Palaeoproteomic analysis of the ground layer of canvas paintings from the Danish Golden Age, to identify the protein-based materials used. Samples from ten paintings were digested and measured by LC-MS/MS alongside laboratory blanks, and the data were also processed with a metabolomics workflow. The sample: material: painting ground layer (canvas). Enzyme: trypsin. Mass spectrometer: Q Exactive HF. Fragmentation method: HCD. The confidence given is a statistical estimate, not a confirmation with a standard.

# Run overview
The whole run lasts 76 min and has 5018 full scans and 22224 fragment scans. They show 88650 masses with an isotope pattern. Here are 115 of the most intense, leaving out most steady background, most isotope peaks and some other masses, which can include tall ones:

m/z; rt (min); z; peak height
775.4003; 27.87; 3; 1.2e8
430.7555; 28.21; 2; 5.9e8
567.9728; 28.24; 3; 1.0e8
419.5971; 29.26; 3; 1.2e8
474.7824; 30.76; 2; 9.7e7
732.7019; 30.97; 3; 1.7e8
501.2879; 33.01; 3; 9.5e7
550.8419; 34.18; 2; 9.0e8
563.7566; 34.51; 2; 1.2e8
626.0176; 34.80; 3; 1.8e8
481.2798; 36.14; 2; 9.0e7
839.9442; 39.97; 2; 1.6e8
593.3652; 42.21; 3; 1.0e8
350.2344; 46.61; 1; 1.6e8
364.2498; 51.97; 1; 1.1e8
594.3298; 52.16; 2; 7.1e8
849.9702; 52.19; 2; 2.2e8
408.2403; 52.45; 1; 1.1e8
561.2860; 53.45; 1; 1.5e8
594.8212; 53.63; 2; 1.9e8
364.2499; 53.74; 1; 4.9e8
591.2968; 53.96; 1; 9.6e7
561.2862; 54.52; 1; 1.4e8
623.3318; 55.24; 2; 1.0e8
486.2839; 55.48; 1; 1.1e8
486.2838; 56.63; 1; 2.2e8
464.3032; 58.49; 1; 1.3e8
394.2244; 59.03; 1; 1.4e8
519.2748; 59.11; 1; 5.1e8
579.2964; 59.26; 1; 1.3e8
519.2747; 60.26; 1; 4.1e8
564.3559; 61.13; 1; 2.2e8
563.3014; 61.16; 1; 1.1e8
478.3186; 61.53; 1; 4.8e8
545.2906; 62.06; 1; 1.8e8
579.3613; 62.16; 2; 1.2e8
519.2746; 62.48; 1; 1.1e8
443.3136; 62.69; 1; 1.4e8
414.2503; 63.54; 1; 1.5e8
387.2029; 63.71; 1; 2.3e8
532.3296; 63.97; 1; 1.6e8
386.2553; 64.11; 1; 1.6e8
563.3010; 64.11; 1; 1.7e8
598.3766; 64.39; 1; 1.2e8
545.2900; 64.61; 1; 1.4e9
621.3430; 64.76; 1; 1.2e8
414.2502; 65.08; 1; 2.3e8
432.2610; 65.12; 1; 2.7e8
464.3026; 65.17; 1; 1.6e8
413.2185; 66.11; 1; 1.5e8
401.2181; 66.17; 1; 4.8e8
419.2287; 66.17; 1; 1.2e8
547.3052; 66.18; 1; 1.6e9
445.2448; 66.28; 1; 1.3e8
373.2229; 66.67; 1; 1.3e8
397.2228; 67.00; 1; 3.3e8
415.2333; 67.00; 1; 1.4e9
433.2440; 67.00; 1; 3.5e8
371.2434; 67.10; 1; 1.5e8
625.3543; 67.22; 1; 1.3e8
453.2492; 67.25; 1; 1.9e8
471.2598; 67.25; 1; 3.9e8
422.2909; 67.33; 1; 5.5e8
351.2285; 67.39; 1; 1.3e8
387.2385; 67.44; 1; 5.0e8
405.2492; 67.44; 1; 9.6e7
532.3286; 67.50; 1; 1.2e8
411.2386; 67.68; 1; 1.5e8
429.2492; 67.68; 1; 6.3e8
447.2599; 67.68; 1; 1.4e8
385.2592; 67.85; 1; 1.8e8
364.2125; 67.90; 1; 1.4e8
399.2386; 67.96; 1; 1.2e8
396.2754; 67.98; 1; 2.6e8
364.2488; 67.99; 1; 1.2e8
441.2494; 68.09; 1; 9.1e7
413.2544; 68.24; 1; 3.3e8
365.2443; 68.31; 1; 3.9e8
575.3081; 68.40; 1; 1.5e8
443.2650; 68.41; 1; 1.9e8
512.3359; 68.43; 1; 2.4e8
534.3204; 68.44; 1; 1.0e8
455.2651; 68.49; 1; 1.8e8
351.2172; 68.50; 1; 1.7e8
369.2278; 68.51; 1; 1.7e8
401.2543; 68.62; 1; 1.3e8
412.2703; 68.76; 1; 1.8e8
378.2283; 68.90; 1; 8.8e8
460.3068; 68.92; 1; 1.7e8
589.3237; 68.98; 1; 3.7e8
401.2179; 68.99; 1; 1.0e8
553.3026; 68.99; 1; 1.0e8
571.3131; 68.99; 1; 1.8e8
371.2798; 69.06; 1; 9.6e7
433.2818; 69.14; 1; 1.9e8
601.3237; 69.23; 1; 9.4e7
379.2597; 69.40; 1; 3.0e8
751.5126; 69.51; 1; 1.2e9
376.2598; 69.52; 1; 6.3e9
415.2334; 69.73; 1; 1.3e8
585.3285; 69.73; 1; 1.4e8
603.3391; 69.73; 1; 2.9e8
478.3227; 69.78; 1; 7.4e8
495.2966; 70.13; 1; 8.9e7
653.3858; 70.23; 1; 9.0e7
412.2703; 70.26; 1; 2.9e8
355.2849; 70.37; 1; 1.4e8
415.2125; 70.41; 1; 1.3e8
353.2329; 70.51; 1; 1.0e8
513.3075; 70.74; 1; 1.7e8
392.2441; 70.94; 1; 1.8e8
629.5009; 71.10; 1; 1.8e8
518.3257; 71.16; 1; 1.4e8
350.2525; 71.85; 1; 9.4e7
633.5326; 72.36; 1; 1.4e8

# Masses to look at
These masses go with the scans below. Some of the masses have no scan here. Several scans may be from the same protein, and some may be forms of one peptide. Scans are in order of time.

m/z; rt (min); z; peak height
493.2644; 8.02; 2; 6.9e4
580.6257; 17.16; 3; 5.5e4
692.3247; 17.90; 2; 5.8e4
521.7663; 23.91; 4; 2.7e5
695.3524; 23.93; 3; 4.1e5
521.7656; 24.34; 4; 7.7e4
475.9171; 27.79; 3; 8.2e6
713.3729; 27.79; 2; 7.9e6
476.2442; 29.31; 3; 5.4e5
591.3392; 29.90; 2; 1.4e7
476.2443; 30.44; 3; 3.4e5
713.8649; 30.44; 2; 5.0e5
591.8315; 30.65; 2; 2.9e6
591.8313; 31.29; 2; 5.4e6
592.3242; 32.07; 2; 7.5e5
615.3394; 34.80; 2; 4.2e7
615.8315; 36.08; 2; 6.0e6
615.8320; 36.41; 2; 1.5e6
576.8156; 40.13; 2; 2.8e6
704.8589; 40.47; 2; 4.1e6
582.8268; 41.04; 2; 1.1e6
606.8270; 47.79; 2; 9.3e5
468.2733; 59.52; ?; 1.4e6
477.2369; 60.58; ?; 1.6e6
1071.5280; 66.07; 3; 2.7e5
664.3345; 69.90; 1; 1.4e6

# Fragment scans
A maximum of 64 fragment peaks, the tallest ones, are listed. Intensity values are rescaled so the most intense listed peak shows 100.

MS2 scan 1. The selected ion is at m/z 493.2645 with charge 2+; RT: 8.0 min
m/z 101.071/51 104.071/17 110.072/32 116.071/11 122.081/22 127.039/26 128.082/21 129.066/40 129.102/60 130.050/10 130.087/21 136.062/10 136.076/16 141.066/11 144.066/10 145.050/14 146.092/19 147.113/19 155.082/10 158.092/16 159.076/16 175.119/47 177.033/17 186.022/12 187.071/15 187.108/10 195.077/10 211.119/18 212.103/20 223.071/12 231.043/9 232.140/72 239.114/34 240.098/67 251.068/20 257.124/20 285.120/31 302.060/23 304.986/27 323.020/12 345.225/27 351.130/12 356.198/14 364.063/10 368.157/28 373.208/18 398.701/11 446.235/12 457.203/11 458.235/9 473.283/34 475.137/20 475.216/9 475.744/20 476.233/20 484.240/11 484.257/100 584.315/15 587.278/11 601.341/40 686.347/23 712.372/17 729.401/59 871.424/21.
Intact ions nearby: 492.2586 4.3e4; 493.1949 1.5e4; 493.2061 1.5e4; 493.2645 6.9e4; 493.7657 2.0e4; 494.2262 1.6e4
Rank 1: QQQQQLGR
Probability: 99%
Source protein: Bifunctional inhibitor/plant lipid transfer protein/seed storage helical domain-containing protein (LOC542894, A0A3B6T7X8, Triticum aestivum)
Fragment annotation:
175.119	y1
232.140	y2
345.225	y3
473.283	y4
601.341	y5
729.401	y6
257.124	b2
158.092	y1-NH3
584.315	y5-NH3
712.372	y6-NH3
239.114	b2-H2O
240.098	b2-NH3
368.157	b3-NH3
101.071	a1
484.257	precursor-H2O++

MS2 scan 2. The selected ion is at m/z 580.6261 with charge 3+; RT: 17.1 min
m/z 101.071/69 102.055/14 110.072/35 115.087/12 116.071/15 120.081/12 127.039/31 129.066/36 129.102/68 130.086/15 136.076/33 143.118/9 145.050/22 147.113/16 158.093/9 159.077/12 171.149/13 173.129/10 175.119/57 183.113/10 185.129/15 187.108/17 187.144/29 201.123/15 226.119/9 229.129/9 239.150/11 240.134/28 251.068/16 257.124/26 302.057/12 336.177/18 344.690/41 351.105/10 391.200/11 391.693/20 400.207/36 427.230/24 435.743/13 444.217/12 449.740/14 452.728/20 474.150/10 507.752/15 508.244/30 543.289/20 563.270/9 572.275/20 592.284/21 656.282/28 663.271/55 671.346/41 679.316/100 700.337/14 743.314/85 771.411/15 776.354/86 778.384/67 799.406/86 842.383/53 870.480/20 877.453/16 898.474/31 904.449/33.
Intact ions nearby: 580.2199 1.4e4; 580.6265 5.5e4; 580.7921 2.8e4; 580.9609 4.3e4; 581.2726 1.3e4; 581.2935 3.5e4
Rank 1: VTRGEQQVVSGM(+15.99)NYR
Probability: 99%
Source protein: Cystatin domain-containing protein (CAMPLR22A2D_LOCUS1134, A0A9R1EPQ5, Triticum aestivum)
Fragment annotation:
175.119	y1
656.282	y5
743.314	y6
842.383	y7
201.123	b2
543.289	b5
671.346	b6
336.177	b6++
799.406	b7
400.207	b7++
898.474	b8
449.740	b8++
158.093	y1-NH3
592.284	y5-CH4SO
679.316	y6-CH4SO
778.384	y7-CH4SO
877.453	y8-CH4SO
183.113	b2-H2O
391.200	b7-H2O++
391.693	b7-NH3++
173.129	a2
771.411	a7
870.480	a8
444.217	internal TRGE
101.071	immonium Q
102.055	immonium E
136.076	immonium Y

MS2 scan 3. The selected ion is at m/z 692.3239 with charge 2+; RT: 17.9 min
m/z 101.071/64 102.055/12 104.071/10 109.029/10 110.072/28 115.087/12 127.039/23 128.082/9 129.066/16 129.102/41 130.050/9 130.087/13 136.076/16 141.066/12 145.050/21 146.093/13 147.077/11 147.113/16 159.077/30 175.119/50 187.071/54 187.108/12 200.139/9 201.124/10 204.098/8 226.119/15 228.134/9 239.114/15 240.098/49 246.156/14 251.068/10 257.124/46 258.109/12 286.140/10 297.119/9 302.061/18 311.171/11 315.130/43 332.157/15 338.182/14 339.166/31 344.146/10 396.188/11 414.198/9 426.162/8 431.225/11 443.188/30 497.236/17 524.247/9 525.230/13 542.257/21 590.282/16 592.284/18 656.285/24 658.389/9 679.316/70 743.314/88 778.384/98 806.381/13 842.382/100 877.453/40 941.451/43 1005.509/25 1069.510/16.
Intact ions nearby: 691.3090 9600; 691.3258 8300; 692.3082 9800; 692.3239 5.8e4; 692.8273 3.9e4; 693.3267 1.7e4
Against scan 2, the neutral mass is about 356.22 Da lighter. Recurring here: scan 2's y1, y5, y6 and y7. Shifted by that mass: scan 2's b5 to 187.071 (b2 here), b6 to 315.130 (b3 here), b7 to 443.188 (b4 here), b8 to 542.257 (b5 here).
Rank 1: GEQQVVSGM(+15.99)NYR
Probability: 99%
Source protein: Cystatin domain-containing protein (CAMPLR22A2D_LOCUS1134, A0A9R1EPQ5, Triticum aestivum)
Fragment annotation:
175.119	y1
338.182	y2
656.285	y5
743.314	y6
842.382	y7
941.451	y8
1069.510	y9
187.071	b2
315.130	b3
443.188	b4
542.257	b5
592.284	y5-CH4SO
679.316	y6-CH4SO
778.384	y7-CH4SO
877.453	y8-CH4SO
1005.509	y9-CH4SO
590.282	y10-H2O++
297.119	b3-H2O
426.162	b4-NH3
524.247	b5-H2O
525.230	b5-NH3
159.077	a2
101.071	immonium Q
102.055	immonium E
136.076	immonium Y

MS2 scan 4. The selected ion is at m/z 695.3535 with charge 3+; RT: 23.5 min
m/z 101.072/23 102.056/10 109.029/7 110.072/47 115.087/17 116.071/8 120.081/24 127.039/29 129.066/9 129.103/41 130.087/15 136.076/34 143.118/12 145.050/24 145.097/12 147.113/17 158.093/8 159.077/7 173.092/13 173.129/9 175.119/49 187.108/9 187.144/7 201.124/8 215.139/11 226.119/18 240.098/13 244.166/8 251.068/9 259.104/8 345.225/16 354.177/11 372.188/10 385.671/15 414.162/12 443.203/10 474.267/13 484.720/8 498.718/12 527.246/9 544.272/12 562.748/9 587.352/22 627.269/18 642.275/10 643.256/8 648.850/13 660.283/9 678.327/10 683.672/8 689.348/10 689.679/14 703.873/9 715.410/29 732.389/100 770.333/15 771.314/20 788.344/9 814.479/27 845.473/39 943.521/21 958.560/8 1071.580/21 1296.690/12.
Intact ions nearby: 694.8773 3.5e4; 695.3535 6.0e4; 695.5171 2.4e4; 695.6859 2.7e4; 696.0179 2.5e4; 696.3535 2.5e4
Rank 1: QQQ(+0.98)HHQPQQEVQLEGLR
Probability: 55%
Lower-ranked matches: QQ(+0.98)QHHQPQQEVQLEGLR - 35%; Q(+0.98)QQHHQPQQEVQLEGLR - 5%
The site of the modification is ambiguous.
Source protein: Bifunctional inhibitor/plant lipid transfer protein/seed storage helical domain-containing protein (LOC542894, A0A3B6T7X8, Triticum aestivum)
Fragment annotation (top candidate):
175.119	y1
345.225	y3
474.267	y4
587.352	y5
715.410	y6
814.479	y7
943.521	y8
1071.580	y9
1296.690	y11
648.850	y11++
660.283	b5
788.344	b6
443.203	b7++
158.093	y1-NH3
703.873	y12-H2O++
240.098	b2-NH3
642.275	b5-H2O
643.256	b5-NH3
770.333	b6-H2O
771.314	b6-NH3
385.671	b6-H2O++
498.718	b8-NH3++
562.748	b9-NH3++
627.269	b10-NH3++
101.072	a1
689.348	precursor-H2O+++
226.119	internal QP
354.177	internal QPQ
102.056	immonium E
110.072	immonium H
689.679	precursor-H2O+++ 13C

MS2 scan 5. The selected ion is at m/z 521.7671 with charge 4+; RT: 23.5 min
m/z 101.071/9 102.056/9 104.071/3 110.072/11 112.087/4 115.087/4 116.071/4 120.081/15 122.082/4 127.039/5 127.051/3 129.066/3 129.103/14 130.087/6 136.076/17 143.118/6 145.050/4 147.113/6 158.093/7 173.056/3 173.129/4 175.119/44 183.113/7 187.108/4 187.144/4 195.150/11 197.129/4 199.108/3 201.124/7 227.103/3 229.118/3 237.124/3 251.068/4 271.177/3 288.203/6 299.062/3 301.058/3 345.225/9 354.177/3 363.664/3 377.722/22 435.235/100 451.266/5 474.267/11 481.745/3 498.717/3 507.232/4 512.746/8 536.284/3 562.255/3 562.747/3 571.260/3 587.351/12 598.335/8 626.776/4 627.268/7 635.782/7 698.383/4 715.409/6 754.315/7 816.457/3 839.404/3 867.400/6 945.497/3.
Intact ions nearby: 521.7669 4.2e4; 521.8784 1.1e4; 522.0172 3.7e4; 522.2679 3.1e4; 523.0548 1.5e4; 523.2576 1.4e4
Rank 1: QQQHHQPQ(+0.98)QEVQLEGLR
Probability: 20%
Lower-ranked matches: QQQ(+0.98)HHQPQQEVQLEGLR - 20%; QQQHHQ(+0.98)PQQEVQLEGLR - 20%; QQ(+0.98)QHHQPQQEVQLEGLR - 15%
The site of the modification is ambiguous.
Source protein: Bifunctional inhibitor/plant lipid transfer protein/seed storage helical domain-containing protein (LOC542894, A0A3B6T7X8, Triticum aestivum)
Fragment annotation (top candidate):
175.119	y1
288.203	y2
345.225	y3
474.267	y4
587.351	y5
715.409	y6
507.232	b8++
571.260	b9++
635.782	b10++
158.093	y1-NH3
271.177	y2-NH3
698.383	y6-NH3
498.717	b8-NH3++
562.255	b9-H2O++
562.747	b9-NH3++
626.776	b10-H2O++
627.268	b10-NH3++
101.071	a1
102.056	immonium E
110.072	immonium H
112.087	immonium R-NH3

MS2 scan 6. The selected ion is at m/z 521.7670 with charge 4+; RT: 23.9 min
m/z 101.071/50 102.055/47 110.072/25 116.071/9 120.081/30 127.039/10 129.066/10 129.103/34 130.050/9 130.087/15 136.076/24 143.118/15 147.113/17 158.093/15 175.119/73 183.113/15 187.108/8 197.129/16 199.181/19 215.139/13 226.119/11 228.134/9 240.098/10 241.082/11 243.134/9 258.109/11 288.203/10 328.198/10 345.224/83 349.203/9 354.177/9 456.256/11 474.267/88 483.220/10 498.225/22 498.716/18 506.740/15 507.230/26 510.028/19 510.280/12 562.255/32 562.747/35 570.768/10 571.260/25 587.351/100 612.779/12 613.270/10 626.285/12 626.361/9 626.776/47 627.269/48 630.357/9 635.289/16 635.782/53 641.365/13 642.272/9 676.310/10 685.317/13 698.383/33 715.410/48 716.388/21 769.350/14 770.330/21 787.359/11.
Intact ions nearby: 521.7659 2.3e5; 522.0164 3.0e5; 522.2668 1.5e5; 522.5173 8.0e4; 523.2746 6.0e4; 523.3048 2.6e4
Rank 1: QQQHHQPQQ(+0.98)EVQLEGLR
Probability: 35%
Lower-ranked matches: QQQHHQPQ(+0.98)QEVQLEGLR - 30%; QQ(+0.98)QHHQPQQEVQLEGLR - 15%; Q(+0.98)QQHHQPQQEVQLEGLR - 10%
The site of the modification is ambiguous.
Source protein: Bifunctional inhibitor/plant lipid transfer protein/seed storage helical domain-containing protein (LOC542894, A0A3B6T7X8, Triticum aestivum)
Fragment annotation (top candidate):
175.119	y1
288.203	y2
345.224	y3
474.267	y4
587.351	y5
715.410	y6
787.359	b6
506.740	b8++
571.260	b9++
635.782	b10++
685.317	b11++
158.093	y1-NH3
328.198	y3-NH3
456.256	y4-H2O
698.383	y6-NH3
349.203	y6-H2O++
240.098	b2-NH3
642.272	b5-NH3
769.350	b6-H2O
770.330	b6-NH3
498.225	b8-NH3++
562.255	b9-H2O++
562.747	b9-NH3++
626.776	b10-H2O++
627.269	b10-NH3++
676.310	b11-H2O++
101.071	a1
215.139	internal LE-CO
226.119	internal QP
228.134	internal VQ
243.134	internal LE
258.109	internal QQ(+0.98)
354.177	internal QPQ
483.220	internal QPQQ(+0.98)
102.055	immonium E
110.072	immonium H

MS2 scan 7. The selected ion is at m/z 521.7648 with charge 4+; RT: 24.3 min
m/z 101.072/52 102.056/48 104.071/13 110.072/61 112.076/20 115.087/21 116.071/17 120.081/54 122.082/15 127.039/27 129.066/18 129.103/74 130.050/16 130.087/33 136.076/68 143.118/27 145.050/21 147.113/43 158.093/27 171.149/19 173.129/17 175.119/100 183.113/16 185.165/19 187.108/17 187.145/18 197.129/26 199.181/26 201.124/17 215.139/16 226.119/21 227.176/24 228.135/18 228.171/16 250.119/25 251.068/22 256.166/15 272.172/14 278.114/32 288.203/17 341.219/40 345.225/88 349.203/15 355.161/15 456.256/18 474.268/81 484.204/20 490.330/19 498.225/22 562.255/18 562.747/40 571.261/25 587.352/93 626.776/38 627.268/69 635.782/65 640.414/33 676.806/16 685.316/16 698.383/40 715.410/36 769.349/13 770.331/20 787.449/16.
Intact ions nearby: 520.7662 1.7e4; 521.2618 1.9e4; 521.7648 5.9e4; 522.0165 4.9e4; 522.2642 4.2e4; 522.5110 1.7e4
Rank 1: QQQHHQPQQ(+0.98)EVQLEGLR
Probability: 35%
Lower-ranked matches: QQQHHQPQ(+0.98)QEVQLEGLR - 30%; QQQ(+0.98)HHQPQQEVQLEGLR - 10%; QQ(+0.98)QHHQPQQEVQLEGLR - 10%
The site of the modification is ambiguous.
Source protein: Bifunctional inhibitor/plant lipid transfer protein/seed storage helical domain-containing protein (LOC542894, A0A3B6T7X8, Triticum aestivum), if the peptide is right
Fragment annotation (top candidate):
175.119	y1
288.203	y2
345.225	y3
474.268	y4
587.352	y5
715.410	y6
571.261	b9++
635.782	b10++
685.316	b11++
158.093	y1-NH3
456.256	y4-H2O
698.383	y6-NH3
349.203	y6-H2O++
769.349	b6-H2O
770.331	b6-NH3
498.225	b8-NH3++
562.255	b9-H2O++
562.747	b9-NH3++
626.776	b10-H2O++
627.268	b10-NH3++
676.806	b11-NH3++
101.072	a1
226.119	internal QP
228.135	internal VQ
341.219	internal VQL
355.161	internal PQQ(+0.98)
484.204	internal PQQ(+0.98)E
102.056	immonium E
110.072	immonium H

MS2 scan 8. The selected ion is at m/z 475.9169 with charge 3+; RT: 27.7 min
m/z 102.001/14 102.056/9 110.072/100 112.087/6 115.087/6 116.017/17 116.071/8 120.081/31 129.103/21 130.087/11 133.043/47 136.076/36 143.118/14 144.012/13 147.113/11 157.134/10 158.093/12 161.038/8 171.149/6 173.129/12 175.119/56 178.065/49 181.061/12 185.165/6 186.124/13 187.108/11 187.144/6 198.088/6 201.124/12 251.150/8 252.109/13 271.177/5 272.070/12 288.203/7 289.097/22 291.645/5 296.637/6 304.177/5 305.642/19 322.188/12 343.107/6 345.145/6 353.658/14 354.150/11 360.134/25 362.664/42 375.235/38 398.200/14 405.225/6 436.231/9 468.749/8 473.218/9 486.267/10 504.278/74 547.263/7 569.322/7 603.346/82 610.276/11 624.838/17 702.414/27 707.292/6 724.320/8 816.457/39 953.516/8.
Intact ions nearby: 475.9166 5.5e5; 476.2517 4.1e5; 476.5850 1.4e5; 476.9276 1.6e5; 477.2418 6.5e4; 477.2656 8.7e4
Rank 1: C(+57.02)QAIHNVVESIR
Probability: 99%
Source protein: Bifunctional inhibitor/plant lipid transfer protein/seed storage helical domain-containing protein (LOC542894, A0A3B6T7X8, Triticum aestivum)
Fragment annotation:
175.119	y1
288.203	y2
375.235	y3
504.278	y4
603.346	y5
702.414	y6
816.457	y7
953.516	y8
569.322	y10++
289.097	b2
360.134	b3
473.218	b4
610.276	b5
305.642	b5++
724.320	b6
362.664	b6++
158.093	y1-NH3
271.177	y2-NH3
486.267	y4-H2O
468.749	y8-NH3++
624.838	y11-NH3++
272.070	b2-NH3
343.107	b3-NH3
296.637	b5-H2O++
707.292	b6-NH3
353.658	b6-H2O++
354.150	b6-NH3++
133.043	a1
173.129	internal SI-CO
201.124	internal SI
251.150	internal IH
252.109	internal HN
322.188	internal AIH
436.231	internal AIHN
102.056	immonium E
110.072	immonium H
112.087	immonium R-NH3

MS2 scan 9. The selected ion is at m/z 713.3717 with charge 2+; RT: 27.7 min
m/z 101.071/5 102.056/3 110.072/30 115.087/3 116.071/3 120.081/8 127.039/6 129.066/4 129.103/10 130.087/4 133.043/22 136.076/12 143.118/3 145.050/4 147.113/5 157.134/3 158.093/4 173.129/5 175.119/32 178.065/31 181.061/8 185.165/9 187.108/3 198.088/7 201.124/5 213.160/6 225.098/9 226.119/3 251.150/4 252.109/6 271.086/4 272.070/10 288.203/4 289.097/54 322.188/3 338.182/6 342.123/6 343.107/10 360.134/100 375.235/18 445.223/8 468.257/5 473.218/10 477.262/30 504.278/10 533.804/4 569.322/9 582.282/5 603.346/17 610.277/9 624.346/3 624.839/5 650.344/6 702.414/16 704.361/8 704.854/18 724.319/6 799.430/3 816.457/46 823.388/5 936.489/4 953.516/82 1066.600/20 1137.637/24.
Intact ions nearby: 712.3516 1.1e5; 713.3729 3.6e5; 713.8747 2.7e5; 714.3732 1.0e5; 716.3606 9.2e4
Same neutral mass as scan 8, in a different charge state and at about the same time. Recurring here: that scan's y2, y3, y4, y5, y6, y7, y8 and y10++.
Rank 1: C(+57.02)QAIHNVVESIR
Probability: 99%
Source protein: Bifunctional inhibitor/plant lipid transfer protein/seed storage helical domain-containing protein (LOC542894, A0A3B6T7X8, Triticum aestivum)
Fragment annotation:
175.119	y1
288.203	y2
375.235	y3
504.278	y4
603.346	y5
702.414	y6
816.457	y7
953.516	y8
477.262	y8++
1066.600	y9
533.804	y9++
1137.637	y10
569.322	y10++
289.097	b2
360.134	b3
473.218	b4
610.277	b5
724.319	b6
823.388	b7
158.093	y1-NH3
799.430	y7-NH3
936.489	y8-NH3
468.257	y8-H2O++
624.346	y11-H2O++
624.839	y11-NH3++
271.086	b2-H2O
272.070	b2-NH3
342.123	b3-H2O
343.107	b3-NH3
133.043	a1
445.223	a4
582.282	a5
704.361	precursor-H2O++
704.854	precursor-NH3++
173.129	internal SI-CO
201.124	internal SI
251.150	internal IH
252.109	internal HN
322.188	internal AIH
101.071	immonium Q
102.056	immonium E
110.072	immonium H

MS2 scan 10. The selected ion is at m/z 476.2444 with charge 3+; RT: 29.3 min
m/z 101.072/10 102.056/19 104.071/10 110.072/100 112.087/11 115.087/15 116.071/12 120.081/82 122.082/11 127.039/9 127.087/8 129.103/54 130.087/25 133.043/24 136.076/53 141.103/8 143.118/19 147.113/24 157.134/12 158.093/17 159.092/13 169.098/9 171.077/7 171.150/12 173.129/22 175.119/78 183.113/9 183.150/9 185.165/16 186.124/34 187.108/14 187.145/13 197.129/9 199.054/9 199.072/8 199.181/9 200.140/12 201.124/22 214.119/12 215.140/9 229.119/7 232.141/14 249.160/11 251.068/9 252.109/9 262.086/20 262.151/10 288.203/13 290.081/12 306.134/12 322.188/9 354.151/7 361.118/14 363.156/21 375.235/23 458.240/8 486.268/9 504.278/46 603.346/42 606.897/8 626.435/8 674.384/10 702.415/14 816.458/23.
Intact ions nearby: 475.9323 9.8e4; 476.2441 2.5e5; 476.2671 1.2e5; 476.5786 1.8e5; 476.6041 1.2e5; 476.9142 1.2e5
Compared with scan 8, this peptide measures about 0.98 Da heavier. The peaks in common include scan 8's y1, y2, y3, y4, y5, y6 and y7. Moved by the same mass, divided by the ion's charge: that scan's b2 to 290.081, b3 to 361.118, b5++ to 306.134, b6++ to 363.156.
Rank 1: C(+57.02)Q(+0.98)AIHNVVESIR
Probability: 99%
Source protein: Bifunctional inhibitor/plant lipid transfer protein/seed storage helical domain-containing protein (LOC542894, A0A3B6T7X8, Triticum aestivum)
Fragment annotation:
175.119	y1
288.203	y2
375.235	y3
504.278	y4
603.346	y5
702.415	y6
816.458	y7
290.081	b2
361.118	b3
306.134	b5++
363.156	b6++
158.093	y1-NH3
486.268	y4-H2O
354.151	b6-H2O++
133.043	a1
262.086	a2
322.188	internal AIH
102.056	immonium E
110.072	immonium H
112.087	immonium R-NH3

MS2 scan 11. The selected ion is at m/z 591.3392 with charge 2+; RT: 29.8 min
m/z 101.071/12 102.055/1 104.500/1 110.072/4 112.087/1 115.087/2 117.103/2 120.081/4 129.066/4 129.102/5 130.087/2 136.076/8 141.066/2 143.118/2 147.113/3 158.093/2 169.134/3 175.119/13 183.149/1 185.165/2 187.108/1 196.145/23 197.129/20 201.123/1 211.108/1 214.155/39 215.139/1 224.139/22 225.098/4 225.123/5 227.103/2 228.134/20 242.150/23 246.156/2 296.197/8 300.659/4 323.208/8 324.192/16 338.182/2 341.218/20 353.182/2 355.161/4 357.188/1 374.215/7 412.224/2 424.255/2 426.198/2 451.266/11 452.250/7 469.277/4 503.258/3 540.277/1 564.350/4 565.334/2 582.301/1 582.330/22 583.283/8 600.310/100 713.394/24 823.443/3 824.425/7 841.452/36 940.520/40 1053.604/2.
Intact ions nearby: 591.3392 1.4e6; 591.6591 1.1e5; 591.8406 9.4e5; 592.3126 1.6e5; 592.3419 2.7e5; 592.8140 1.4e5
Rank 1: QLVQIPEQAR
Probability: 99%
Source protein: Bifunctional inhibitor/plant lipid transfer protein/seed storage helical domain-containing protein (LOC542894, A0A3B6T7X8, Triticum aestivum)
Fragment annotation:
175.119	y1
246.156	y2
374.215	y3
503.258	y4
600.310	y5
300.659	y5++
713.394	y6
841.452	y7
940.520	y8
1053.604	y9
242.150	b2
341.218	b3
469.277	b4
158.093	y1-NH3
357.188	y3-NH3
582.301	y5-H2O
583.283	y5-NH3
823.443	y7-H2O
824.425	y7-NH3
412.224	y7-H2O++
224.139	b2-H2O
225.123	b2-NH3
323.208	b3-H2O
324.192	b3-NH3
451.266	b4-H2O
452.250	b4-NH3
564.350	b5-H2O
565.334	b5-NH3
101.071	a1
214.155	a2
582.330	precursor-H2O++
227.103	internal PE
228.134	internal VQ
355.161	internal PEQ
426.198	internal PEQA
102.055	immonium E
112.087	immonium R-NH3

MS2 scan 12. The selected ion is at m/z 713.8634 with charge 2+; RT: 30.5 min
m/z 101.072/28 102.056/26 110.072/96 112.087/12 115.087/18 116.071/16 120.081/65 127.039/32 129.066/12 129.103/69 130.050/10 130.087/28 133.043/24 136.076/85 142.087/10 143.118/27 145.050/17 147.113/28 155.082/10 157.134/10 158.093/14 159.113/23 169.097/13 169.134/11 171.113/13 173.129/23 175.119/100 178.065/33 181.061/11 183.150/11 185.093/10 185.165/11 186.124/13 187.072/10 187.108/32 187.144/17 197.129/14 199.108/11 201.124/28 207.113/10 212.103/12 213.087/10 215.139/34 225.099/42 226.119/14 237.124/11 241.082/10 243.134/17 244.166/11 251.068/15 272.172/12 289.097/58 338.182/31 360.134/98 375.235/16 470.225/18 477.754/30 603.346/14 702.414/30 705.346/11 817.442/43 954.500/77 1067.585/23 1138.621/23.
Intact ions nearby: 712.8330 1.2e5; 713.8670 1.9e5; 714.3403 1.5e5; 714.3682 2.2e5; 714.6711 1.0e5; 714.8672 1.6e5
The same neutral mass as scan 10, at another charge. A modification may sit on another residue here, which would move the fragments between the two sites. Recurring here: that scan's y1, y3, y5 and y6.
Rank 1: C(+57.02)QAIHN(+0.98)VVESIR
Probability: 99%
Source protein: Bifunctional inhibitor/plant lipid transfer protein/seed storage helical domain-containing protein (LOC542894, A0A3B6T7X8, Triticum aestivum)
Fragment annotation:
175.119	y1
375.235	y3
603.346	y5
702.414	y6
817.442	y7
954.500	y8
477.754	y8++
1067.585	y9
1138.621	y10
289.097	b2
360.134	b3
158.093	y1-NH3
133.043	a1
705.346	precursor-NH3++
101.072	immonium Q
102.056	immonium E
110.072	immonium H
112.087	immonium R-NH3

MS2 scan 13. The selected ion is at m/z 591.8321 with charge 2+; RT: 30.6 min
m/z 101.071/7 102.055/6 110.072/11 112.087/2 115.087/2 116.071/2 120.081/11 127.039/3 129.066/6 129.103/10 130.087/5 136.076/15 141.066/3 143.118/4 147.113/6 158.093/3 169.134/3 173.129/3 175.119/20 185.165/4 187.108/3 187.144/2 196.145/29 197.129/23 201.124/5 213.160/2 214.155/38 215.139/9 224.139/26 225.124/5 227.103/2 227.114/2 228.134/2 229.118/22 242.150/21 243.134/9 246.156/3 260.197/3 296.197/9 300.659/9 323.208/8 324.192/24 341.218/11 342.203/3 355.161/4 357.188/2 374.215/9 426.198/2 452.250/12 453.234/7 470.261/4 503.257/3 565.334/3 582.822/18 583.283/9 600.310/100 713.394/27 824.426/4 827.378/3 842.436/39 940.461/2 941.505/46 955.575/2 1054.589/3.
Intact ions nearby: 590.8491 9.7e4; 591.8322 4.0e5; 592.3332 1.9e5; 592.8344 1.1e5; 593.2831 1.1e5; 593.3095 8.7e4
Against scan 11, this peptide measures about 0.99 Da heavier. Recurring here: that scan's b3, y1, y2, y3, y4, y5, y5++ and y6. Shifted by that mass: scan 11's b4 to 470.261, y7 to 842.436, y8 to 941.505, y9 to 1054.589.
Rank 1: QLVQ(+0.98)IPEQAR
Probability: 99%
Source protein: Bifunctional inhibitor/plant lipid transfer protein/seed storage helical domain-containing protein (LOC542894, A0A3B6T7X8, Triticum aestivum)
Fragment annotation:
175.119	y1
246.156	y2
374.215	y3
503.257	y4
600.310	y5
300.659	y5++
713.394	y6
842.436	y7
941.505	y8
1054.589	y9
242.150	b2
341.218	b3
470.261	b4
158.093	y1-NH3
357.188	y3-NH3
583.283	y5-NH3
824.426	y7-H2O
224.139	b2-H2O
225.124	b2-NH3
323.208	b3-H2O
324.192	b3-NH3
452.250	b4-H2O
453.234	b4-NH3
565.334	b5-H2O
101.071	a1
214.155	a2
582.822	precursor-H2O++
185.165	internal LV-CO
201.124	internal VQ(+0.98)-CO
213.160	internal LV
215.139	internal Q(+0.98)I-CO
227.103	internal PE
229.118	internal VQ(+0.98)
243.134	internal Q(+0.98)I
342.203	internal LVQ(+0.98)
355.161	internal PEQ
426.198	internal PEQA
102.055	immonium E
112.087	immonium R-NH3

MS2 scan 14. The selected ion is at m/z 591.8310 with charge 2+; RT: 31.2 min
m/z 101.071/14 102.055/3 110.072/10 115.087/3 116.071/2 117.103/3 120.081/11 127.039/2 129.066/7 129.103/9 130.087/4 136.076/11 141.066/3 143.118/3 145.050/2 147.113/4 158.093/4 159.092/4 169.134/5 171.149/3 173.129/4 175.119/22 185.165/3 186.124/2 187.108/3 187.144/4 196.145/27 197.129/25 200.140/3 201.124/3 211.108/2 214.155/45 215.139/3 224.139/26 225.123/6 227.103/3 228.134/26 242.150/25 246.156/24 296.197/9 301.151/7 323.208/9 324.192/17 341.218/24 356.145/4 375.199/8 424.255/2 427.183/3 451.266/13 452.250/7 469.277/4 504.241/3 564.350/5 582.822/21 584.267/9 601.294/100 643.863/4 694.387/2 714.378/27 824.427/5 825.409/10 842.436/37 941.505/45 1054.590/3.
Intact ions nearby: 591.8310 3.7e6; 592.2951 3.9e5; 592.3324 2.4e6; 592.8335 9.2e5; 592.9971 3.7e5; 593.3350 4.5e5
Same precursor as scan 13. A modification may sit on another residue here, which would move the fragments between the two sites. Recurring here: that scan's b2, b3, y1, y2, y7, y8 and y9.
Rank 1: QLVQIPEQ(+0.98)AR
Probability: 99%
Source protein: Bifunctional inhibitor/plant lipid transfer protein/seed storage helical domain-containing protein (LOC542894, A0A3B6T7X8, Triticum aestivum)
Fragment annotation:
175.119	y1
246.156	y2
375.199	y3
504.241	y4
601.294	y5
301.151	y5++
714.378	y6
842.436	y7
941.505	y8
1054.590	y9
242.150	b2
341.218	b3
469.277	b4
158.093	y1-NH3
584.267	y5-NH3
824.427	y7-H2O
825.409	y7-NH3
224.139	b2-H2O
225.123	b2-NH3
323.208	b3-H2O
324.192	b3-NH3
451.266	b4-H2O
452.250	b4-NH3
564.350	b5-H2O
101.071	a1
214.155	a2
582.822	precursor-H2O++
200.140	internal VQ-CO
227.103	internal PE
228.134	internal VQ
356.145	internal PEQ(+0.98)
427.183	internal PEQ(+0.98)A
102.055	immonium E

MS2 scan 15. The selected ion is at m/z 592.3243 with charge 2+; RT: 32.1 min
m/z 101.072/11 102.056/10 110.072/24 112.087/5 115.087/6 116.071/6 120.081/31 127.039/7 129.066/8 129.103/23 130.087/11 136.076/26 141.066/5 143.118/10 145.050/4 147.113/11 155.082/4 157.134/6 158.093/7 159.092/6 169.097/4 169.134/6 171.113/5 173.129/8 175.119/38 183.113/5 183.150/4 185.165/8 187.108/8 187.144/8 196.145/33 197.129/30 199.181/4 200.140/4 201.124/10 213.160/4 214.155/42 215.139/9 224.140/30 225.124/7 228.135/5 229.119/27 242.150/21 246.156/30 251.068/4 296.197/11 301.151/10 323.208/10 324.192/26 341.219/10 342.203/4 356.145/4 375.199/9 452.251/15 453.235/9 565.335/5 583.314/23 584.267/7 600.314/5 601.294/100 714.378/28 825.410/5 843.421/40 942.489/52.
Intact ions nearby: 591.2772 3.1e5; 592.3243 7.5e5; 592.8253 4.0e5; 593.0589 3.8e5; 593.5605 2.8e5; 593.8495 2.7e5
Against scan 13, this peptide measures about 0.98 Da heavier. Recurring here: scan 13's b2, b3, y1 and y2. Shifted by that mass, divided by the ion's charge: scan 13's y3 to 375.199, y5 to 601.294, y5++ to 301.151, y6 to 714.378, y7 to 843.421.
Rank 1: QLVQ(+0.98)IPEQ(+0.98)AR
Probability: 99%
Source protein: Bifunctional inhibitor/plant lipid transfer protein/seed storage helical domain-containing protein (LOC542894, A0A3B6T7X8, Triticum aestivum)
Fragment annotation:
175.119	y1
246.156	y2
375.199	y3
601.294	y5
301.151	y5++
714.378	y6
843.421	y7
942.489	y8
242.150	b2
341.219	b3
158.093	y1-NH3
584.267	y5-NH3
825.410	y7-H2O
224.140	b2-H2O
225.124	b2-NH3
323.208	b3-H2O
324.192	b3-NH3
452.251	b4-H2O
453.235	b4-NH3
565.335	b5-H2O
101.072	a1
214.155	a2
583.314	precursor-H2O++
185.165	internal LV-CO
201.124	internal VQ(+0.98)-CO
213.160	internal LV
229.119	internal VQ(+0.98)
342.203	internal LVQ(+0.98)
356.145	internal PEQ(+0.98)
102.056	immonium E
112.087	immonium R-NH3

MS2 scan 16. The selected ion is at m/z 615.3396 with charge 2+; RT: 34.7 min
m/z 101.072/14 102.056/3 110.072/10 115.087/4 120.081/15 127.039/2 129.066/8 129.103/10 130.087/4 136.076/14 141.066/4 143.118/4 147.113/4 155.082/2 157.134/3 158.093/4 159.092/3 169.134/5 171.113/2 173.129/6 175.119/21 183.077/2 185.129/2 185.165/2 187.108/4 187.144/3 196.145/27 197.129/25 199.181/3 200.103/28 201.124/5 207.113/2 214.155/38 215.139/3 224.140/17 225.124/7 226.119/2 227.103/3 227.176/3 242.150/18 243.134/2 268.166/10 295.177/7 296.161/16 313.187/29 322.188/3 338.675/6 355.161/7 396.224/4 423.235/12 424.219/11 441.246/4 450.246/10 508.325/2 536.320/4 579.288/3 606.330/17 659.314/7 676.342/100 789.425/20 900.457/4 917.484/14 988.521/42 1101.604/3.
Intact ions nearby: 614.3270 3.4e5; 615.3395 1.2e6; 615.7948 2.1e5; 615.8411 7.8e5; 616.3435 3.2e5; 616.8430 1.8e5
Rank 1: QLAQIPEQFR
Probability: 99%
Source protein: Bifunctional inhibitor/plant lipid transfer protein/seed storage helical domain-containing protein (LOC542894, A0A3B6T7X8, Triticum aestivum)
Fragment annotation:
175.119	y1
322.188	y2
450.246	y3
579.288	y4
676.342	y5
338.675	y5++
789.425	y6
917.484	y7
988.521	y8
1101.604	y9
242.150	b2
313.187	b3
441.246	b4
158.093	y1-NH3
659.314	y5-NH3
900.457	y7-NH3
224.140	b2-H2O
225.124	b2-NH3
295.177	b3-H2O
296.161	b3-NH3
423.235	b4-H2O
424.219	b4-NH3
536.320	b5-H2O
101.072	a1
214.155	a2
606.330	precursor-H2O++
157.134	internal LA-CO
185.129	internal LA
200.103	internal AQ
227.103	internal PE
355.161	internal PEQ
102.056	immonium E
120.081	immonium F

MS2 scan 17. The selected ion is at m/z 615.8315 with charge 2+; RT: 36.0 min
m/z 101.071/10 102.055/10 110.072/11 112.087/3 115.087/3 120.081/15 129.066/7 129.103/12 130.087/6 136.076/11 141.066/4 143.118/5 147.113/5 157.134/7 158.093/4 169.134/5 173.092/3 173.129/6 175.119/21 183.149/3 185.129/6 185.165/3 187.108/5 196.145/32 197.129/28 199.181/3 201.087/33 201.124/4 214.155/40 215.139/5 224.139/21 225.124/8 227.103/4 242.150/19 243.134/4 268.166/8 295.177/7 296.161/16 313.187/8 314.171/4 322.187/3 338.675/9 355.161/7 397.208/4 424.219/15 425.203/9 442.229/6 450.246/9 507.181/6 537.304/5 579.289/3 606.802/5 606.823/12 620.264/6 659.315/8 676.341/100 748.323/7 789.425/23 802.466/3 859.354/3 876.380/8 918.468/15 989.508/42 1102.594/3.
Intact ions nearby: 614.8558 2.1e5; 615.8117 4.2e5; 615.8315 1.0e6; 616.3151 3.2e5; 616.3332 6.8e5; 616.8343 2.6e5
Compared with scan 16, the neutral mass is about 0.98 Da heavier. Recurring here: that scan's b3, y1, y2, y3, y4, y5, y5++ and y6. Moved by the same mass: scan 16's b4 to 442.229, y7 to 918.468, y8 to 989.508, y9 to 1102.594.
Rank 1: QLAQ(+0.98)IPEQFR
Probability: 99%
Source protein: Bifunctional inhibitor/plant lipid transfer protein/seed storage helical domain-containing protein (LOC542894, A0A3B6T7X8, Triticum aestivum)
Fragment annotation:
175.119	y1
322.187	y2
450.246	y3
579.289	y4
676.341	y5
338.675	y5++
789.425	y6
918.468	y7
989.508	y8
1102.594	y9
242.150	b2
313.187	b3
442.229	b4
158.093	y1-NH3
659.315	y5-NH3
224.139	b2-H2O
225.124	b2-NH3
295.177	b3-H2O
296.161	b3-NH3
424.219	b4-H2O
425.203	b4-NH3
537.304	b5-H2O
101.071	a1
214.155	a2
606.823	precursor-H2O++
157.134	internal LA-CO
173.092	internal AQ(+0.98)-CO
185.129	internal LA
201.087	internal AQ(+0.98)
215.139	internal Q(+0.98)I-CO
227.103	internal PE
243.134	internal Q(+0.98)I
314.171	internal LAQ(+0.98)
355.161	internal PEQ
102.055	immonium E
112.087	immonium R-NH3
120.081	immonium F

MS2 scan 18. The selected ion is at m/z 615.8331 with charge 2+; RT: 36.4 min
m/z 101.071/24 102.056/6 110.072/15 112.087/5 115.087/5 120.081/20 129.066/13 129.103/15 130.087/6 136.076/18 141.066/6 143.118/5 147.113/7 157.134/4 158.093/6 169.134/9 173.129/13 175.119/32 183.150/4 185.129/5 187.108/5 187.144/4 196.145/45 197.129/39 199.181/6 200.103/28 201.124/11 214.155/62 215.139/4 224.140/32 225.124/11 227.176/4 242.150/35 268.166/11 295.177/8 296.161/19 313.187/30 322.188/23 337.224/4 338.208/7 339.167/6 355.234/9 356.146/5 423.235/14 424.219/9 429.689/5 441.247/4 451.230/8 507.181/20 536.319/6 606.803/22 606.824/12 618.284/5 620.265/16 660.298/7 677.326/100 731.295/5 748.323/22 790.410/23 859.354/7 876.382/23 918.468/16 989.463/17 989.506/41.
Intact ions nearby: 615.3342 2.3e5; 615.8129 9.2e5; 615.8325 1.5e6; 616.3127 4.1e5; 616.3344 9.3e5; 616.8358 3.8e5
Same precursor as scan 17 and at about the same time. A modification may sit on another residue here, which would move the fragments between the two sites. Recurring here: that scan's b2, b3, y1, y2, y7 and y8.
Rank 1: QLAQIPEQ(+0.98)FR
Probability: 99%
Source protein: Bifunctional inhibitor/plant lipid transfer protein/seed storage helical domain-containing protein (LOC542894, A0A3B6T7X8, Triticum aestivum)
Fragment annotation:
175.119	y1
322.188	y2
451.230	y3
677.326	y5
339.167	y5++
790.410	y6
918.468	y7
989.506	y8
242.150	b2
313.187	b3
441.247	b4
158.093	y1-NH3
660.298	y5-NH3
224.140	b2-H2O
225.124	b2-NH3
295.177	b3-H2O
296.161	b3-NH3
423.235	b4-H2O
424.219	b4-NH3
536.319	b5-H2O
101.071	a1
214.155	a2
606.824	precursor-H2O++
157.134	internal LA-CO
185.129	internal LA
200.103	internal AQ
356.146	internal PEQ(+0.98)
102.056	immonium E
112.087	immonium R-NH3
120.081	immonium F

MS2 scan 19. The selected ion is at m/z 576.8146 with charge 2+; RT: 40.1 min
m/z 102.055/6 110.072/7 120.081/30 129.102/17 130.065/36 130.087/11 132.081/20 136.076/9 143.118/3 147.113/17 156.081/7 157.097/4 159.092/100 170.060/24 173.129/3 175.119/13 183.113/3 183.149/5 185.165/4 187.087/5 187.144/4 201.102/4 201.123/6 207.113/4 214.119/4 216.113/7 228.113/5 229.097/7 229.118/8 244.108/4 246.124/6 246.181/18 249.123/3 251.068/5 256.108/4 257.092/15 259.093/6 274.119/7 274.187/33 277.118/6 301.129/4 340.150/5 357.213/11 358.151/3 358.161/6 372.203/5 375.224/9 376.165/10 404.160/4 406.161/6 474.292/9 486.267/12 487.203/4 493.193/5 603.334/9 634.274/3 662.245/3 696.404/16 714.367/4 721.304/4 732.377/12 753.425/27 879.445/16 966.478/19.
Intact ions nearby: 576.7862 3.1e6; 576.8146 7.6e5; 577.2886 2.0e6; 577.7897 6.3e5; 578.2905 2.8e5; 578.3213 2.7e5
Rank 1: VGGWGPIPDVR
Probability: 99%
Source protein: Cystatin domain-containing protein (CAMPLR22A2D_LOCUS1134, A0A9R1EPQ5, Triticum aestivum)
Fragment annotation:
175.119	y1
274.187	y2
486.267	y4
696.404	y6
753.425	y7
157.097	b2
214.119	b3
129.102	a2
301.129	internal GGW
358.151	internal GGWG
159.092	immonium W

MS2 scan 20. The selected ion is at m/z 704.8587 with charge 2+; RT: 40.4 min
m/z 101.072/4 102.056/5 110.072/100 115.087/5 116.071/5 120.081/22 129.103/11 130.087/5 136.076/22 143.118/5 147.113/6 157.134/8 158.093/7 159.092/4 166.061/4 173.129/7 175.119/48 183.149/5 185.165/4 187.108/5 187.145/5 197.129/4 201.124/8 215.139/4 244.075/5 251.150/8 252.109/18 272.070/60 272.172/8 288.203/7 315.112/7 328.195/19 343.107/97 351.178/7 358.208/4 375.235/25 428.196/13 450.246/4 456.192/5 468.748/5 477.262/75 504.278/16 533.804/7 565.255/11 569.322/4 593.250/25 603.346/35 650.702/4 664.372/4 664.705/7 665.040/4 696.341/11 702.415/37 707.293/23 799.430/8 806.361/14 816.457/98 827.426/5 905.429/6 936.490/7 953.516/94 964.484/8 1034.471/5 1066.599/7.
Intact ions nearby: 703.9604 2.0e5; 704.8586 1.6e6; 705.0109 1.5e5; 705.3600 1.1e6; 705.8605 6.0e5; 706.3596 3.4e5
Compared with scan 9, the neutral mass is about 17.03 Da lighter. Recurring here: that scan's y5, y6, y7, y8, y8++, y9, y9++ and y10++. Shifted by that mass: scan 9's b2 to 272.070, b3 to 343.107, b4 to 456.192, b5 to 593.250, b6 to 707.293.
Rank 1: C(+57.02)Q(-17.03)AIHNVVESIR
Probability: 90%
Source protein: Bifunctional inhibitor/plant lipid transfer protein/seed storage helical domain-containing protein (LOC542894, A0A3B6T7X8, Triticum aestivum)
Fragment annotation:
175.119	y1
288.203	y2
375.235	y3
504.278	y4
603.346	y5
702.415	y6
816.457	y7
953.516	y8
477.262	y8++
1066.599	y9
533.804	y9++
569.322	y10++
272.070	b2
343.107	b3
456.192	b4
593.250	b5
707.293	b6
806.361	b7
905.429	b8
1034.471	b9
158.093	y1-NH3
358.208	y3-NH3
799.430	y7-NH3
936.490	y8-NH3
468.748	y8-NH3++
244.075	a2
315.112	a3
428.196	a4
565.255	a5
696.341	precursor-NH3++
173.129	internal SI-CO
201.124	internal SI
251.150	internal IH
252.109	internal HN
351.178	internal HNV
450.246	internal HNVV
102.056	immonium E
110.072	immonium H

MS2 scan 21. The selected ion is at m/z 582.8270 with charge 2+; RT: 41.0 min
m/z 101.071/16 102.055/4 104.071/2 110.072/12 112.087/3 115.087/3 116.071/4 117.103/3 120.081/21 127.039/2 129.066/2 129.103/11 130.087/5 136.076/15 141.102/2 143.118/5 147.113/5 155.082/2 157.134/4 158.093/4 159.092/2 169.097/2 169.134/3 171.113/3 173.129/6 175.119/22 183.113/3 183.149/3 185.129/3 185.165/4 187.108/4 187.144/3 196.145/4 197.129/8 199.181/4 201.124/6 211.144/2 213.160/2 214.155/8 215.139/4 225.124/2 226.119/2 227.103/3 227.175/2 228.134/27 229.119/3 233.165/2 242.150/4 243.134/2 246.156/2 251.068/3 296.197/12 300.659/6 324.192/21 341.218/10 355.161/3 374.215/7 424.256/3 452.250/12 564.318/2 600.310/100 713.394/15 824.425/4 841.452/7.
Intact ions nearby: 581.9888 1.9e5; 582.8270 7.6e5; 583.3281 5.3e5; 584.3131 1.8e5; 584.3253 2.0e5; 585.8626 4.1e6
Relative to scan 11, the neutral mass is about 17.02 Da lighter. Shared peaks include that scan's y1, y2, y3, y5, y5++, y6 and y7. Shifted by that mass: that scan's b2 to 225.124, b3 to 324.192, b4 to 452.250.
Rank 1: (-17.03)-QLVQIPEQAR
Probability: 99%
Source protein: Bifunctional inhibitor/plant lipid transfer protein/seed storage helical domain-containing protein (LOC542894, A0A3B6T7X8, Triticum aestivum)
Fragment annotation:
175.119	y1
246.156	y2
374.215	y3
600.310	y5
300.659	y5++
713.394	y6
841.452	y7
225.124	b2
324.192	b3
452.250	b4
158.093	y1-NH3
824.425	y7-NH3
197.129	a2
296.197	a3
424.256	a4
183.149	internal IP-CO
185.165	internal LV-CO
211.144	internal IP
213.160	internal LV
214.155	internal QI-CO
227.103	internal PE
228.134	internal VQ
242.150	internal QI
341.218	internal LVQ
355.161	internal PEQ
101.071	immonium Q
102.055	immonium E
112.087	immonium R-NH3

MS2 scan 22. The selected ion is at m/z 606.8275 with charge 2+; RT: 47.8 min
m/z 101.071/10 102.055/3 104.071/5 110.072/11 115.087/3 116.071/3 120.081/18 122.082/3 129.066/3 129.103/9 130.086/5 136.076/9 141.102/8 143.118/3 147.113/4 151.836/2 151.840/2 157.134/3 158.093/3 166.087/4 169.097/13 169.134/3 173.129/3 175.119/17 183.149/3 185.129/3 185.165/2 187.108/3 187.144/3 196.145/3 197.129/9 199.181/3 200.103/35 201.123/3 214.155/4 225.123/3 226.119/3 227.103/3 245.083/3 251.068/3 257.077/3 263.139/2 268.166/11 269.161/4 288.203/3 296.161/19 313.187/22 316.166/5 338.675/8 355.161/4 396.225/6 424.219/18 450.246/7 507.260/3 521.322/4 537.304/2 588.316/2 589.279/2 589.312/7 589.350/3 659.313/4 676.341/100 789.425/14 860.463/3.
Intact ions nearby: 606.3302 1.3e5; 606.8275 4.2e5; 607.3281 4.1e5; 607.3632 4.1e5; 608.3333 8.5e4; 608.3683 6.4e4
Compared with scan 16, this peptide measures about 17.02 Da lighter. The peaks in common include that scan's y1, y3, y5, y5++ and y6. Shifted by that mass: that scan's b2 to 225.123, b3 to 296.161, b4 to 424.219.
Rank 1: (-17.03)-QLAQIPEQFR
Probability: 99%
Source protein: Bifunctional inhibitor/plant lipid transfer protein/seed storage helical domain-containing protein (LOC542894, A0A3B6T7X8, Triticum aestivum)
Fragment annotation:
175.119	y1
450.246	y3
676.341	y5
338.675	y5++
789.425	y6
225.123	b2
296.161	b3
424.219	b4
537.304	b5
158.093	y1-NH3
659.313	y5-NH3
197.129	a2
268.166	a3
396.225	a4
157.134	internal LA-CO
185.129	internal LA
200.103	internal AQ
227.103	internal PE
313.187	internal LAQ
355.161	internal PEQ
101.071	immonium Q
102.055	immonium E
120.081	immonium F

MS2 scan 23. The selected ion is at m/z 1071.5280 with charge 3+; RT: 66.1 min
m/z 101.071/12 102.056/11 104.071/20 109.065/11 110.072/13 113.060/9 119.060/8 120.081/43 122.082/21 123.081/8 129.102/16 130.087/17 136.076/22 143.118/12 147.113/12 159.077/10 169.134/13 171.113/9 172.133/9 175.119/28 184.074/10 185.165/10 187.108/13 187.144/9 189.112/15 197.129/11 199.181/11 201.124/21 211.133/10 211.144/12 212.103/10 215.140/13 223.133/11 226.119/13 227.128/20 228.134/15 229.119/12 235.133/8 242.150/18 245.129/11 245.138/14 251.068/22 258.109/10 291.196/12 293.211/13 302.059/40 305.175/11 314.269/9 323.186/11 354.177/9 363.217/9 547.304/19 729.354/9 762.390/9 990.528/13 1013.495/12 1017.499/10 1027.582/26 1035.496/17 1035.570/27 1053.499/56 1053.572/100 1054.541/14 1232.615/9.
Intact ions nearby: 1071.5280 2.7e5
Rank 1: no confident match

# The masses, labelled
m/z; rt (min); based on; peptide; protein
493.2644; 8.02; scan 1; QQQQQLGR; Bifunctional inhibitor/plant lipid transfer protein/seed storage helical domain-containing protein (A0A3B6T7X8)
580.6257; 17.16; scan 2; VTRGEQQVVSGM(+15.99)NYR; Cystatin domain-containing protein (A0A9R1EPQ5)
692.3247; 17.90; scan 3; GEQQVVSGM(+15.99)NYR; Cystatin domain-containing protein (A0A9R1EPQ5)
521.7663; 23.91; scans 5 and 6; QQQHHQPQQ(+0.98)EVQLEGLR (site uncertain); Bifunctional inhibitor/plant lipid transfer protein/seed storage helical domain-containing protein (A0A3B6T7X8)
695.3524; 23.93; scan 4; QQQ(+0.98)HHQPQQEVQLEGLR (site uncertain); Bifunctional inhibitor/plant lipid transfer protein/seed storage helical domain-containing protein (A0A3B6T7X8)
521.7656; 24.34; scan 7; QQQHHQPQQ(+0.98)EVQLEGLR (only a guess); Bifunctional inhibitor/plant lipid transfer protein/seed storage helical domain-containing protein (A0A3B6T7X8), if the peptide is right
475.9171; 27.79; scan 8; C(+57.02)QAIHNVVESIR; Bifunctional inhibitor/plant lipid transfer protein/seed storage helical domain-containing protein (A0A3B6T7X8)
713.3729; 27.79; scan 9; C(+57.02)QAIHNVVESIR; Bifunctional inhibitor/plant lipid transfer protein/seed storage helical domain-containing protein (A0A3B6T7X8)
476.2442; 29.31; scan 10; C(+57.02)Q(+0.98)AIHNVVESIR; Bifunctional inhibitor/plant lipid transfer protein/seed storage helical domain-containing protein (A0A3B6T7X8)
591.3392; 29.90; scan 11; QLVQIPEQAR; Bifunctional inhibitor/plant lipid transfer protein/seed storage helical domain-containing protein (A0A3B6T7X8)
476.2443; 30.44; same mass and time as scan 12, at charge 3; C(+57.02)QAIHN(+0.98)VVESIR; Bifunctional inhibitor/plant lipid transfer protein/seed storage helical domain-containing protein (A0A3B6T7X8)
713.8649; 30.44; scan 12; C(+57.02)QAIHN(+0.98)VVESIR; Bifunctional inhibitor/plant lipid transfer protein/seed storage helical domain-containing protein (A0A3B6T7X8)
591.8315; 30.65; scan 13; QLVQ(+0.98)IPEQAR; Bifunctional inhibitor/plant lipid transfer protein/seed storage helical domain-containing protein (A0A3B6T7X8)
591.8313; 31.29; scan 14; QLVQIPEQ(+0.98)AR; Bifunctional inhibitor/plant lipid transfer protein/seed storage helical domain-containing protein (A0A3B6T7X8)
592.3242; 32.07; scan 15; QLVQ(+0.98)IPEQ(+0.98)AR; Bifunctional inhibitor/plant lipid transfer protein/seed storage helical domain-containing protein (A0A3B6T7X8)
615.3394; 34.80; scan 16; QLAQIPEQFR; Bifunctional inhibitor/plant lipid transfer protein/seed storage helical domain-containing protein (A0A3B6T7X8)
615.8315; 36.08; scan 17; QLAQ(+0.98)IPEQFR; Bifunctional inhibitor/plant lipid transfer protein/seed storage helical domain-containing protein (A0A3B6T7X8)
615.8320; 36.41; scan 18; QLAQIPEQ(+0.98)FR; Bifunctional inhibitor/plant lipid transfer protein/seed storage helical domain-containing protein (A0A3B6T7X8)
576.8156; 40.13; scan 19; VGGWGPIPDVR; Cystatin domain-containing protein (A0A9R1EPQ5)
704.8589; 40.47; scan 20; C(+57.02)Q(-17.03)AIHNVVESIR; Bifunctional inhibitor/plant lipid transfer protein/seed storage helical domain-containing protein (A0A3B6T7X8)
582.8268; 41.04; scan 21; (-17.03)-QLVQIPEQAR; Bifunctional inhibitor/plant lipid transfer protein/seed storage helical domain-containing protein (A0A3B6T7X8)
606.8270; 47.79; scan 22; (-17.03)-QLAQIPEQFR; Bifunctional inhibitor/plant lipid transfer protein/seed storage helical domain-containing protein (A0A3B6T7X8)
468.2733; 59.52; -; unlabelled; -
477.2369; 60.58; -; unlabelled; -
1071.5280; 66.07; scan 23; unlabelled; -
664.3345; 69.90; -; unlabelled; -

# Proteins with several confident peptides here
- Scans 1, 4, 5, 6, 8, 9, 10, 11, 12, 13, 14, 15, 16, 17, 18, 20, 21 and 22: 5 peptides of Bifunctional inhibitor/plant lipid transfer protein/seed storage helical domain-containing protein (LOC542894, A0A3B6T7X8, Triticum aestivum). These scans cover residues 86-95, 147-154 and 203-241 of its 280 residues. Scan 7 may belong here too.
- Scans 2, 3 and 19: 3 peptides of Cystatin domain-containing protein (CAMPLR22A2D_LOCUS1134, A0A9R1EPQ5, Triticum aestivum). These scans cover residues 33-43 and 71-85 of its 123 residues.